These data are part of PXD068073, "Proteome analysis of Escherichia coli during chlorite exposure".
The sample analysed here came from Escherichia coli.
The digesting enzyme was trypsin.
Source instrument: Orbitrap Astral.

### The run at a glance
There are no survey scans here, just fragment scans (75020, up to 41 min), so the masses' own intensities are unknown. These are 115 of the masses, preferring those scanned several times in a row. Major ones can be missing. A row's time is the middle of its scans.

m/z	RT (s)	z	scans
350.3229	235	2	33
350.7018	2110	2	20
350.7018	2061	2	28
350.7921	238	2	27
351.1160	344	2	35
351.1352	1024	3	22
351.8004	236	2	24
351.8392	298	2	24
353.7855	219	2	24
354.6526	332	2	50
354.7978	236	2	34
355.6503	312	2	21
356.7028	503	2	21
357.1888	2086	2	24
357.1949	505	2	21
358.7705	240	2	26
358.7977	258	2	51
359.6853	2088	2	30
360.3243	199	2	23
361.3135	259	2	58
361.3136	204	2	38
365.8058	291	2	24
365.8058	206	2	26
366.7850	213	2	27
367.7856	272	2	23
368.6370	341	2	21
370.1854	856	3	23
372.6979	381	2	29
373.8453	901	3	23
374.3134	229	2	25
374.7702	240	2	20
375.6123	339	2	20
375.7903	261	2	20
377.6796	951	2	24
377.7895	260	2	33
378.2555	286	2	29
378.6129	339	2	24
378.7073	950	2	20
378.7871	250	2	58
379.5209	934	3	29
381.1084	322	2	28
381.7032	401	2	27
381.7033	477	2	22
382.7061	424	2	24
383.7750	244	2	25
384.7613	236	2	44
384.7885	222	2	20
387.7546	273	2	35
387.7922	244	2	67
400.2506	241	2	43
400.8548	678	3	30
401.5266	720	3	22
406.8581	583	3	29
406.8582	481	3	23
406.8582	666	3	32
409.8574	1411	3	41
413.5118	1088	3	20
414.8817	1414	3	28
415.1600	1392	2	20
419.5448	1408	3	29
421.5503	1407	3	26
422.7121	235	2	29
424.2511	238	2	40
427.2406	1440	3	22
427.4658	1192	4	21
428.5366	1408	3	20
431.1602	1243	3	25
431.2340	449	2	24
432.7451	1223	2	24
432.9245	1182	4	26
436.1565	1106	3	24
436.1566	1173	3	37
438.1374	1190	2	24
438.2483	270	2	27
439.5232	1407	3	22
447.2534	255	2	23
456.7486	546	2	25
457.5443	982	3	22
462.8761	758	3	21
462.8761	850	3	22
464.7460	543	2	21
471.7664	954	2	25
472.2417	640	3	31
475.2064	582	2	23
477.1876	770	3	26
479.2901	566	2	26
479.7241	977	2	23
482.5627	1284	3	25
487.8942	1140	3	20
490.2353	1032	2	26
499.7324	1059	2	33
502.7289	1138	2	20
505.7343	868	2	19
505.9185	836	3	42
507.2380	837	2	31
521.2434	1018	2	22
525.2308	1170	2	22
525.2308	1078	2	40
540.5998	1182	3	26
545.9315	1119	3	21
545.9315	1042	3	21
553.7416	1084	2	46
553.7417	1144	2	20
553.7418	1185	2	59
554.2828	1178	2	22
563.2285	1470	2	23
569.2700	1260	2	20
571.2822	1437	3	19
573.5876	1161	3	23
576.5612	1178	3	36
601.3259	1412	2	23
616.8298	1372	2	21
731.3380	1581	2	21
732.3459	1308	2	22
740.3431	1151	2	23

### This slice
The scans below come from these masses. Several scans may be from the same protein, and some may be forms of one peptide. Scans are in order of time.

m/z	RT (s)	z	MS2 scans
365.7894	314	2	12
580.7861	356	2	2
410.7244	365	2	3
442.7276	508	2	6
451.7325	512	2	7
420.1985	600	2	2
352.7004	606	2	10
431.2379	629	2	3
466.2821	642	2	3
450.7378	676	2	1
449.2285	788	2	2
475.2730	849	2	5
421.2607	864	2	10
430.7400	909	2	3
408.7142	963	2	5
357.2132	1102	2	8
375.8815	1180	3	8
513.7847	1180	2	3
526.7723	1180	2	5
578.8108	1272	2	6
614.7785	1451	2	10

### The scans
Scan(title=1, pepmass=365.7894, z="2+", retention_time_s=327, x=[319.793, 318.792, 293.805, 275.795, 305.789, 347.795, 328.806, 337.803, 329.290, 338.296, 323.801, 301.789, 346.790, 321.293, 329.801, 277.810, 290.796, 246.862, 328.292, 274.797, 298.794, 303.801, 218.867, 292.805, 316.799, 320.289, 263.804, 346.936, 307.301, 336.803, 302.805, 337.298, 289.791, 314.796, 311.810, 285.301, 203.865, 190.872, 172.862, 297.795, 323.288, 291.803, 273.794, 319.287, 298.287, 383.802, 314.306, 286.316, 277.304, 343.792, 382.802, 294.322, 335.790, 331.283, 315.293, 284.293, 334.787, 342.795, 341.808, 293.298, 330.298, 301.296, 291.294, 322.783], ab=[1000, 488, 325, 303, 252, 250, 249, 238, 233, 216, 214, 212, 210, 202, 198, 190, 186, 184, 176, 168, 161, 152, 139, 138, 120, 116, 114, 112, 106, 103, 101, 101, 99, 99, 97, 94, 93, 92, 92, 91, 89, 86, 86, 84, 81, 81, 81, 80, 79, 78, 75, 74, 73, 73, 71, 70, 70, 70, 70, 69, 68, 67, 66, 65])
Peaks accounted for: -
What it could be: unidentified

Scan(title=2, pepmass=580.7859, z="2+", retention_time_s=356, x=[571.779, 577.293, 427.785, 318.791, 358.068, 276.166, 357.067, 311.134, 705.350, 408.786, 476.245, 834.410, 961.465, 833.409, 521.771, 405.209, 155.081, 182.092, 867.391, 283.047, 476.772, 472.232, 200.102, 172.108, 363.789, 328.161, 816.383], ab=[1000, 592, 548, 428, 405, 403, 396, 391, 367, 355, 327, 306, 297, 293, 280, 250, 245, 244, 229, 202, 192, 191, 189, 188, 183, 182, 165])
Peaks accounted for:
276.17	y2
405.21	y3
476.25	y4
577.29	y5
705.35	y6
833.41	y7
961.47	y8
200.10	b2
328.16	b3
816.38	y7-NH3
472.23	y8-H2O(2+)
182.09	b2-H2O
311.13	b3-NH3
867.39	b8-H2O
172.11	a2
571.78	prec-H2O(2+)
834.41	y7 iso1
What it could be:
  QAQQQTAETR (prob. 99%)

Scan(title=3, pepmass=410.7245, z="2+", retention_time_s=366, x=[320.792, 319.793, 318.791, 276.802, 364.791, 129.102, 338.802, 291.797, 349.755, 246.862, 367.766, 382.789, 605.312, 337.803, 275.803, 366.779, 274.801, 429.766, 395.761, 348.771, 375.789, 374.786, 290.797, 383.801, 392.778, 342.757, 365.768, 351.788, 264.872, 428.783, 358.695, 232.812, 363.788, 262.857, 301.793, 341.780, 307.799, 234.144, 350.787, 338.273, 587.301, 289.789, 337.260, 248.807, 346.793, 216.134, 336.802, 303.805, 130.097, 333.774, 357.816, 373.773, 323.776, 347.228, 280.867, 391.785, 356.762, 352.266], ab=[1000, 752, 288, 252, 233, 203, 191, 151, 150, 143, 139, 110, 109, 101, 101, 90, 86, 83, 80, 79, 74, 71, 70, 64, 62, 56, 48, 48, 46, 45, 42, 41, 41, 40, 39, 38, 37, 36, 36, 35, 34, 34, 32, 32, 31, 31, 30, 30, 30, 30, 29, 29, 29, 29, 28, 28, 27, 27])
Peaks accounted for:
234.14	y2
347.23	y3
605.31	y5
216.13	b2
587.30	b5
129.10	y1-H2O
358.70	y6-NH3(2+)
What it could be:
  SKEELSK (prob. 85%)

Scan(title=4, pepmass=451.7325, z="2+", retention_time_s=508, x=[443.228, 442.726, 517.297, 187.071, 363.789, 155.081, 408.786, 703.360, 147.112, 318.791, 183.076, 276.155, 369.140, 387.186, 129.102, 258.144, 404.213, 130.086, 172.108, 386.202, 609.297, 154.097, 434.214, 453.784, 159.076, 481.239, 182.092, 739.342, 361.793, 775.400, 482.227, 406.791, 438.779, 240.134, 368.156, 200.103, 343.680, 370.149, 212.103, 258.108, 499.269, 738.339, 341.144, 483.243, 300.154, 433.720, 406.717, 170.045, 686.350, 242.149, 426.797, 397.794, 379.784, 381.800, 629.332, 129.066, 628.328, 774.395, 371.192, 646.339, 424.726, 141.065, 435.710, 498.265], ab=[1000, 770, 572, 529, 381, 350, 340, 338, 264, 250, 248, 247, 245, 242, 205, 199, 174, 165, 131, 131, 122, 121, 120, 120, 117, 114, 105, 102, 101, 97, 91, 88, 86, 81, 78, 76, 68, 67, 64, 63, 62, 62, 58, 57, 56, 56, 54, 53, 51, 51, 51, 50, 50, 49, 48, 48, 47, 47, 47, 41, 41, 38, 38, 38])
Peaks accounted for:
147.11	y1
276.16	y2
404.21	y3
517.30	y4
646.34	y5
703.36	y6
774.40	y7
200.10	b2
129.10	y1-H2O
130.09	y1-NH3
258.14	y2-H2O
386.20	y3-H2O
387.19	y3-NH3
628.33	y5-H2O
182.09	b2-H2O
183.08	b2-NH3
368.16	b4-H2O
369.14	b4-NH3
481.24	b5-H2O
482.23	b5-NH3
609.30	b6-H2O
738.34	b7-H2O
172.11	a2
442.73	prec-H2O(2+)
129.07	int AG
159.08	int GE-CO
187.07	int GE
242.15	int LQ
258.11	int QE
300.15	int GEL
371.19	int ELQ
What it could be:
  QAGELQEK (prob. 99%)

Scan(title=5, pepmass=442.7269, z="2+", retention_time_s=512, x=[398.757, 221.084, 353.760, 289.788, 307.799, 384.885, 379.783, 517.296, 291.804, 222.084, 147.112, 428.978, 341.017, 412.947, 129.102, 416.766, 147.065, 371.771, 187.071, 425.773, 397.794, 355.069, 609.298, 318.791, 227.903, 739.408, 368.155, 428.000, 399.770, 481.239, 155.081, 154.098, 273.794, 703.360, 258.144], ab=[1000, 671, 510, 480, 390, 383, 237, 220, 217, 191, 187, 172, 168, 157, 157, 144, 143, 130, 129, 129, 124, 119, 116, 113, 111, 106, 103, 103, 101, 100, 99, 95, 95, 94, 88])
Peaks accounted for: -
What it could be: no peptide assigned

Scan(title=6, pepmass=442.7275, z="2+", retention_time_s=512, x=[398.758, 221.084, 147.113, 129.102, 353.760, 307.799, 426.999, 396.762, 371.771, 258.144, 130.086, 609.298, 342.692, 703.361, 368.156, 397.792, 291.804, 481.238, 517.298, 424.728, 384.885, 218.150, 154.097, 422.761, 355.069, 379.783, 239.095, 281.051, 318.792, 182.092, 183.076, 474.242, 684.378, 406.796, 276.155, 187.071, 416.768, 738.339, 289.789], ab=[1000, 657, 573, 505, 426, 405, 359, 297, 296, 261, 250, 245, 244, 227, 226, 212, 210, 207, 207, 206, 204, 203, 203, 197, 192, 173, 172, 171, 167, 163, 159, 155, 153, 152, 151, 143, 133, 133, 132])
Compared with scan 4, this peptide measures about 18.01 Da lighter. Shared peaks include that scan's y1, y2 and y4.
Peaks accounted for:
147.11	y1
276.16	y2
517.30	y4
368.16	b4
481.24	b5
609.30	b6
738.34	b7
129.10	y1-H2O
130.09	y1-NH3
258.14	y2-H2O
182.09	b2-H2O
183.08	b2-NH3
What it could be:
  QAGE(-h2o)LQEK (prob. 55%)

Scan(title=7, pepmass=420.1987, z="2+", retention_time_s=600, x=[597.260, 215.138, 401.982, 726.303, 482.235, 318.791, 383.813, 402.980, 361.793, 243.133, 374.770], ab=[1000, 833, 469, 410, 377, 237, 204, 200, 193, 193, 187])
Peaks accounted for:
482.24	y4
597.26	y5
726.30	y6
243.13	b2
215.14	a2
What it could be:
  LEDGSYR (prob. 99%)

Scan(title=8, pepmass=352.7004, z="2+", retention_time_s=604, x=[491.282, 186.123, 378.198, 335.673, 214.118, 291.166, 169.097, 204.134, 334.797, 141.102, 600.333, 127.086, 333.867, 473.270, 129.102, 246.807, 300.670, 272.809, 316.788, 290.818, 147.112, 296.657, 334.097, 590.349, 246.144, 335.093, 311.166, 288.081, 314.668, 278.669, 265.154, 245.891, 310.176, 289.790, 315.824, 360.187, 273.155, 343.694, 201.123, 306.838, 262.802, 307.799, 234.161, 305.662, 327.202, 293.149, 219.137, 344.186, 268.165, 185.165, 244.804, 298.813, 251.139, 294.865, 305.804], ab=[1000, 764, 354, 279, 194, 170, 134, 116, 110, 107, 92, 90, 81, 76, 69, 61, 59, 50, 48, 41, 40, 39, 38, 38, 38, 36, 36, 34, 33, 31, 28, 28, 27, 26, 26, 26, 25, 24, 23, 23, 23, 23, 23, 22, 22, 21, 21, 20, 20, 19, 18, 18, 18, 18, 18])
Peaks accounted for:
147.11	y1
204.13	y2
291.17	y3
378.20	y4
491.28	y5
246.14	y5(2+)
590.35	y6
214.12	b2
327.20	b3
129.10	y1-H2O
273.16	y3-H2O
360.19	y4-H2O
473.27	y5-H2O
310.18	b3-NH3
186.12	a2
343.69	prec-H2O(2+)
344.19	prec-NH3(2+)
201.12	int LS
What it could be:
  NVLSSGK (prob. 99%)

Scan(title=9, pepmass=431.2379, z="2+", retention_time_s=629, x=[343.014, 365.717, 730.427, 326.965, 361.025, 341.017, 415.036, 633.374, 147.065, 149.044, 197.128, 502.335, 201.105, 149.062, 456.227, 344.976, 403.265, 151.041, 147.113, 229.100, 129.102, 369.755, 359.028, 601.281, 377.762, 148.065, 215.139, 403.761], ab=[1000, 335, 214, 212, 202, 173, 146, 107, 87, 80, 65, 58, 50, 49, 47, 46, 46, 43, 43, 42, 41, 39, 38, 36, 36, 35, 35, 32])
Peaks accounted for:
147.11	y1
403.27	y3
502.34	y4
633.37	y5
730.43	y6
365.72	y6(2+)
229.10	b2
129.10	y1-H2O
201.11	a2
456.23	int PMVQ
What it could be:
  MPMVQKK (prob. 99%)

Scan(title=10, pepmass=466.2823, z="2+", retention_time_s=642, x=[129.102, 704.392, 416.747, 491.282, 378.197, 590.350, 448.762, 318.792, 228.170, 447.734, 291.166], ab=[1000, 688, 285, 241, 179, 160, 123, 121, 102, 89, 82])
Compared with scan 8, the neutral mass is about 227.16 Da heavier. Recurring here: scan 8's y3, y4, y5 and y6.
Peaks accounted for:
291.17	y3
378.20	y4
491.28	y5
590.35	y6
704.39	y7
416.75	y8(2+)
228.17	b2
129.10	y1-H2O
What it could be:
  VKNVLSSGK (prob. 99%)

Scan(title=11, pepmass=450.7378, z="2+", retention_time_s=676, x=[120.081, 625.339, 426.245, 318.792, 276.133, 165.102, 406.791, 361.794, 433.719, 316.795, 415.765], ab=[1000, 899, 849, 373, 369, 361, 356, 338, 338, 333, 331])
Peaks accounted for:
426.25	y4
625.34	y6
276.13	b2
120.08	imm F
What it could be:
  FQQAPGPR (prob. 90%)

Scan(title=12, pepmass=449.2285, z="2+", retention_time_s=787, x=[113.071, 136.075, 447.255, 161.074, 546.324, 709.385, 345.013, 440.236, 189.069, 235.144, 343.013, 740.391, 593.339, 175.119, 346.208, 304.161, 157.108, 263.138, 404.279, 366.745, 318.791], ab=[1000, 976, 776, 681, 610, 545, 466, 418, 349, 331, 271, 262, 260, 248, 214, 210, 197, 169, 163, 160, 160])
Peaks accounted for:
346.21	y3
447.26	y4
546.32	y5
709.39	y6
189.07	b2
161.07	a2
235.14	int YV-CO
263.14	int YV
136.08	imm Y
What it could be:
  GMYVTAQK (prob. 99%)

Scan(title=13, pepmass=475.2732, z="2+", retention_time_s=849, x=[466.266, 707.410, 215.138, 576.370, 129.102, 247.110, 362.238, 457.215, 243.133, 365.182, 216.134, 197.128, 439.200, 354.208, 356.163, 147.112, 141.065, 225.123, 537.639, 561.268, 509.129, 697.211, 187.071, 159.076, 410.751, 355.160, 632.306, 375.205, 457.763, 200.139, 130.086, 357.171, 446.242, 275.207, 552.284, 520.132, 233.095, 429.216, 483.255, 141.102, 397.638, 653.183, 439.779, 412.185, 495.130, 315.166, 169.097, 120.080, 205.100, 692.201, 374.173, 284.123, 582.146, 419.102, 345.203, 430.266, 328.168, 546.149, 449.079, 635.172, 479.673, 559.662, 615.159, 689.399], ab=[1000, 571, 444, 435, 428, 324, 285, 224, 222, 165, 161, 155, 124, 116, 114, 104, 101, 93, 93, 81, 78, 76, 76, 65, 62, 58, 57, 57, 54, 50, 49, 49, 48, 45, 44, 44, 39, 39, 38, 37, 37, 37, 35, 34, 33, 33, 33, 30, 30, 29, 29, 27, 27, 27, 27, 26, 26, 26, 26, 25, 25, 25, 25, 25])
Peaks accounted for:
147.11	y1
275.21	y2
362.24	y3
576.37	y5
707.41	y6
354.21	y6(2+)
410.75	y7(2+)
243.13	b2
374.17	b3
129.10	y1-H2O
130.09	y1-NH3
689.40	y6-H2O
345.20	y6-H2O(2+)
225.12	b2-H2O
356.16	b3-H2O
457.22	b4-H2O
215.14	a2
466.27	prec-H2O(2+)
205.10	int MT-CO
216.13	int SK
233.10	int MT
430.27	int TISK
What it could be:
  ELMTISKK (prob. 99%)

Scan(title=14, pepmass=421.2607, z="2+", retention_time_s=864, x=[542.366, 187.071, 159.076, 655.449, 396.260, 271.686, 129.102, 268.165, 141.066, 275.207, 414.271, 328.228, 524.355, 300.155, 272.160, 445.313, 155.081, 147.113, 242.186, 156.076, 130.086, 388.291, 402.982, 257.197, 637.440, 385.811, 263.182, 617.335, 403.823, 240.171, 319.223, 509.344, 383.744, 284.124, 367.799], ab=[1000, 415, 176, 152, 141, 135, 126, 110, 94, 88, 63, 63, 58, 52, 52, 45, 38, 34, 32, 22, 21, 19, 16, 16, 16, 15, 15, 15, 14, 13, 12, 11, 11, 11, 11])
Peaks accounted for:
147.11	y1
275.21	y2
388.29	y3
445.31	y4
542.37	y5
271.69	y5(2+)
655.45	y6
328.23	y6(2+)
187.07	b2
300.16	b3
129.10	y1-H2O
130.09	y1-NH3
257.20	y2-H2O
383.74	y7-H2O(2+)
159.08	a2
272.16	a3
155.08	int PG
242.19	int LK
268.17	int IPG
396.26	int PGLK
What it could be:
  GEIPGLKK (prob. 99%)

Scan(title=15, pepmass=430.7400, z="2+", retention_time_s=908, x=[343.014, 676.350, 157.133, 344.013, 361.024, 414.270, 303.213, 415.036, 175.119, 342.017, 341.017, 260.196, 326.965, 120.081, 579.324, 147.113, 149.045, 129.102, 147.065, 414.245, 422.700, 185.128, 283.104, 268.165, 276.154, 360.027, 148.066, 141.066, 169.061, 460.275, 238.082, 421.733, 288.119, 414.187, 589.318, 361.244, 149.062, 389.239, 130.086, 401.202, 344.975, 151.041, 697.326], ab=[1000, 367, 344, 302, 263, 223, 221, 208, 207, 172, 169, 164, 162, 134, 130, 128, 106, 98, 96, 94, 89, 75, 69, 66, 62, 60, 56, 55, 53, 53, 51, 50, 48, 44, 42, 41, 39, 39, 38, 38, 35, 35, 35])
Peaks accounted for:
147.11	y1
276.15	y2
389.24	y3
460.28	y4
589.32	y5
676.35	y6
185.13	b2
401.20	b4
129.10	y1-H2O
130.09	y1-NH3
157.13	a2
421.73	prec-H2O(2+)
288.12	int SEA
What it could be:
  ALSEALEK (prob. 99%)

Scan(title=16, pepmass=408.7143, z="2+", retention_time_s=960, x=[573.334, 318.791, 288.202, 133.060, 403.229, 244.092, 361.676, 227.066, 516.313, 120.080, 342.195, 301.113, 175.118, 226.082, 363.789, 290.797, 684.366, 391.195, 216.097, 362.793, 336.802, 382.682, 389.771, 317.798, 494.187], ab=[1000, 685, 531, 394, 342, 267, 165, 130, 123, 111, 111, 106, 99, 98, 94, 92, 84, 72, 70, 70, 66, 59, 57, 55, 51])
Peaks accounted for:
175.12	y1
288.20	y2
403.23	y3
516.31	y4
573.33	y5
244.09	b2
301.11	b3
684.37	y6-NH3
342.20	y6-H2O(2+)
226.08	b2-H2O
227.07	b2-NH3
216.10	a2
What it could be:
  DQGIDLR (prob. 99%)

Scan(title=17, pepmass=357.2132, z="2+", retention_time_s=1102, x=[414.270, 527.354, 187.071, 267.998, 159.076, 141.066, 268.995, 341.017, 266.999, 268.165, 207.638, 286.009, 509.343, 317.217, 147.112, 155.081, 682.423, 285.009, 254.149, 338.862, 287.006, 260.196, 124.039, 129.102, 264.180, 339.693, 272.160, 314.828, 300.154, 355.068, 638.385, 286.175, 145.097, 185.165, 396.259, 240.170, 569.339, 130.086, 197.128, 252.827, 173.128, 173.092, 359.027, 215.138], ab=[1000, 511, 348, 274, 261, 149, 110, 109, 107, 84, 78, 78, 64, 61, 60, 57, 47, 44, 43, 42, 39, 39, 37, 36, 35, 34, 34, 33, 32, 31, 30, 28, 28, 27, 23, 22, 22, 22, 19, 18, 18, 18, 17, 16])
Against scan 14, the neutral mass is about 128.10 Da lighter. Shared peaks include that scan's b2, b3 and y1. Moved by the same mass, divided by the ion's charge: that scan's y3 to 260.20 (y2 here), y4 to 317.22 (y3 here), y5 to 414.27 (y4 here), y5(2+) to 207.64 (y4(2+) here), y6 to 527.35 (y5 here).
Peaks accounted for:
147.11	y1
260.20	y2
317.22	y3
414.27	y4
207.64	y4(2+)
527.35	y5
264.18	y5(2+)
187.07	b2
300.15	b3
129.10	y1-H2O
130.09	y1-NH3
396.26	y4-H2O
638.39	y6-H2O
159.08	a2
272.16	a3
155.08	int PG
268.17	int IPG
What it could be:
  GEIPGLK (prob. 99%)

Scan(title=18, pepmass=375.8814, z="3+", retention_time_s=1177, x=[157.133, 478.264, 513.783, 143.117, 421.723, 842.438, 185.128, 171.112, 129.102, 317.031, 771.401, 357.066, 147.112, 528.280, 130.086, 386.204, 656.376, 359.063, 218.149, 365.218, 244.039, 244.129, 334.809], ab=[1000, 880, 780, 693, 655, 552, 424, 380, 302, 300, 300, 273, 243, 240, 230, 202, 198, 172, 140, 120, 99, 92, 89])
Peaks accounted for:
147.11	y1
218.15	y2
365.22	y3
528.28	y4
656.38	y5
771.40	y6
386.20	y6(2+)
842.44	y7
421.72	y7(2+)
478.26	y8(2+)
513.78	y9(2+)
171.11	b2
129.10	y1-H2O
130.09	y1-NH3
143.12	a2
157.13	int AL-CO
185.13	int AL
244.13	int DK
What it could be:
  VALADKYFAK (prob. 99%)

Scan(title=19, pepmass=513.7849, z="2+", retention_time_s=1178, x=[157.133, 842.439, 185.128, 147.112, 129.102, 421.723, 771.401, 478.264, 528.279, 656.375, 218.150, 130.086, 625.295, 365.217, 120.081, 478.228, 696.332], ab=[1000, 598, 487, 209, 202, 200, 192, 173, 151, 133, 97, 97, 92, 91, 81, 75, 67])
Against scan 18, the neutral mass is about 99.07 Da lighter. Recurring here: scan 18's y2, y3, y4, y5, y6, y7, y7(2+) and y8(2+).
Peaks accounted for:
147.11	y1
218.15	y2
365.22	y3
528.28	y4
656.38	y5
771.40	y6
842.44	y7
421.72	y7(2+)
478.26	y8(2+)
185.13	b2
129.10	y1-H2O
130.09	y1-NH3
157.13	a2
478.23	int ADKY
120.08	imm F
What it could be:
  ALADKYFAK (prob. 99%)

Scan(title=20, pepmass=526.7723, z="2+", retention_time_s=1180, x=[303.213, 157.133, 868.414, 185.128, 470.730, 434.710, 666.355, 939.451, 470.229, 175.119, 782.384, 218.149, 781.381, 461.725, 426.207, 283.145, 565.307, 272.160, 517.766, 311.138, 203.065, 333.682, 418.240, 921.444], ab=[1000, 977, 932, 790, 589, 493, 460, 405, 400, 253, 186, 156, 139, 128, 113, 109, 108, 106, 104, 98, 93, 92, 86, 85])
Peaks accounted for:
666.36	y5
333.68	y5(2+)
781.38	y6
868.41	y7
434.71	y7(2+)
939.45	y8
470.23	y8(2+)
185.13	b2
272.16	b3
921.44	y8-H2O
157.13	a2
517.77	prec-H2O(2+)
203.07	int SD
What it could be:
  LASDDFRTK (prob. 95%)

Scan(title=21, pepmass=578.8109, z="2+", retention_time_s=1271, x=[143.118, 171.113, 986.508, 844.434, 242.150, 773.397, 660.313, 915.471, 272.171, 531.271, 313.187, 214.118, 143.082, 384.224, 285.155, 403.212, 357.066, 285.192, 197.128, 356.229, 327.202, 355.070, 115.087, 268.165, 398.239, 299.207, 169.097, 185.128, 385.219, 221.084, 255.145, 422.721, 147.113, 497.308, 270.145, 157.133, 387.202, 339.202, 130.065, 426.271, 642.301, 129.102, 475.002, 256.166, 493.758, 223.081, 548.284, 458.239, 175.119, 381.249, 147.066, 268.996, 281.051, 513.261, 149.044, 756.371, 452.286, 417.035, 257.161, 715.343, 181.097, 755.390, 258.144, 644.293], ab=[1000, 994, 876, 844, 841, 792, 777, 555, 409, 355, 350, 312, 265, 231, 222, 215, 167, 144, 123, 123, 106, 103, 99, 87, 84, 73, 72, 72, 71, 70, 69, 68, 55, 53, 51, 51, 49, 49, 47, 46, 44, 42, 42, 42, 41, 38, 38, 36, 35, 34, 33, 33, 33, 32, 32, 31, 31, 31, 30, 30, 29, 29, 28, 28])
Peaks accounted for:
175.12	y1
272.17	y2
403.21	y3
531.27	y4
660.31	y5
773.40	y6
387.20	y6(2+)
844.43	y7
422.72	y7(2+)
915.47	y8
458.24	y8(2+)
986.51	y9
493.76	y9(2+)
171.11	b2
242.15	b3
313.19	b4
384.22	b5
497.31	b6
255.15	y2-NH3
513.26	y4-H2O
642.30	y5-H2O
755.39	y6-H2O
756.37	y6-NH3
143.12	a2
285.19	a4
356.23	a5
115.09	int AA-CO
143.08	int AA
157.13	int AL-CO
185.13	int AL
214.12	int AAA
256.17	int AAL
327.20	int AAAL
What it could be:
  AVAAALEQMPR (prob. 99%)

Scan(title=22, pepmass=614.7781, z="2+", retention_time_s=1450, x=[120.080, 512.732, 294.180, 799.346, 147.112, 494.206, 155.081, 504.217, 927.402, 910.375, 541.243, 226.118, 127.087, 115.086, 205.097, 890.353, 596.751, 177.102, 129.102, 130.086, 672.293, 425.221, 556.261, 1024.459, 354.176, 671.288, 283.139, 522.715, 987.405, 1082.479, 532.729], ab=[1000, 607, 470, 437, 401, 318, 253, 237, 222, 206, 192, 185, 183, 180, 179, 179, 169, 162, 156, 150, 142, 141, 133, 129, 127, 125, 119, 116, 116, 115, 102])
Peaks accounted for:
147.11	y1
294.18	y2
425.22	y3
556.26	y4
671.29	y5
799.35	y6
927.40	y7
1024.46	y8
512.73	y8(2+)
541.24	y9(2+)
205.10	b2
129.10	y1-H2O
130.09	y1-NH3
910.38	y7-NH3
504.22	y8-NH3(2+)
532.73	y9-NH3(2+)
177.10	a2
127.09	int GP-CO
155.08	int GP
226.12	int PQ
283.14	int GPQ
354.18	int PQQ
120.08	imm F
What it could be:
  FGPQQDMMFK (prob. 75%)

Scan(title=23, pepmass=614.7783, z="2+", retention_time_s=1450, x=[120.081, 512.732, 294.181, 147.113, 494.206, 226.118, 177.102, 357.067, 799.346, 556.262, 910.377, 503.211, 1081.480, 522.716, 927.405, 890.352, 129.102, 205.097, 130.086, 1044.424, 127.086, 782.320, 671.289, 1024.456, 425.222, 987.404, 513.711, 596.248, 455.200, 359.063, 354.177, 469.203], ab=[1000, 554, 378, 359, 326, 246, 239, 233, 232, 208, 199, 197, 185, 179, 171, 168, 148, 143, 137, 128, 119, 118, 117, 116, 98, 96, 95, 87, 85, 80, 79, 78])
Peaks accounted for:
147.11	y1
294.18	y2
425.22	y3
556.26	y4
671.29	y5
799.35	y6
927.41	y7
1024.46	y8
512.73	y8(2+)
1081.48	y9
205.10	b2
129.10	y1-H2O
130.09	y1-NH3
782.32	y6-NH3
910.38	y7-NH3
455.20	y7-H2O(2+)
177.10	a2
226.12	int PQ
354.18	int PQQ
469.20	int PQQD
120.08	imm F
What it could be:
  FGPQQDMMFK (prob. 75%)

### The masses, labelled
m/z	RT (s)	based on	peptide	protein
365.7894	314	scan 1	unknown	-
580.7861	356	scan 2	QAQQQTAETR	rne
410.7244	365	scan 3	SKEELSK	yqjD
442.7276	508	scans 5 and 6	QAGE(-h2o)LQEK (uncertain)	rpsE, if the peptide is right
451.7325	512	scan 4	QAGELQEK	rpsE
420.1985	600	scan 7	LEDGSYR	aidB
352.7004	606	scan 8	NVLSSGK	rplX
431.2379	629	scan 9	MPMVQKK	dnaK
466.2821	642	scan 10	VKNVLSSGK	rplX
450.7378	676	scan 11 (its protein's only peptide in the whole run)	FQQAPGPR	ycbB (rests on one peptide)
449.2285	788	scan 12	GMYVTAQK	gadC
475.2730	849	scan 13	ELMTISKK	aceF
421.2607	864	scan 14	GEIPGLKK	rpsN
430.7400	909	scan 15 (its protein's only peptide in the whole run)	ALSEALEK	rnpA (rests on one peptide)
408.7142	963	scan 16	DQGIDLR	dnaK
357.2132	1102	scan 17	GEIPGLK	rpsN
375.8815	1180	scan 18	VALADKYFAK	rpsN
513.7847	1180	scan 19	ALADKYFAK	rpsN
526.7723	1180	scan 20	LASDDFRTK	-
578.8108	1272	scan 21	AVAAALEQMPR	aceF
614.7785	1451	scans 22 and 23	FGPQQDMMFK (uncertain)	-

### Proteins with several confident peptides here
- Scans 8 and 10: 2 peptides of Large ribosomal subunit protein uL24 (rplX, P60625). These scans cover residues 25-33 of its 104 residues.
- Scans 9 and 16: 2 peptides of Chaperone protein DnaK (dnaK, P0A6Z0). These scans cover residues 247-253 and 346-352 of its 638 residues.
- Scans 13 and 21: 2 peptides of Dihydrolipoyllysine-residue acetyltransferase component of pyruvate dehydrogenase complex (aceF, P06959). These scans cover residues 466-476 and 525-532 of its 630 residues.
- Scans 14, 17, 18 and 19: 4 peptides of Small ribosomal subunit protein uS14 (rpsN, P0AG61). These scans cover residues 14-23 and 91-98 of its 101 residues.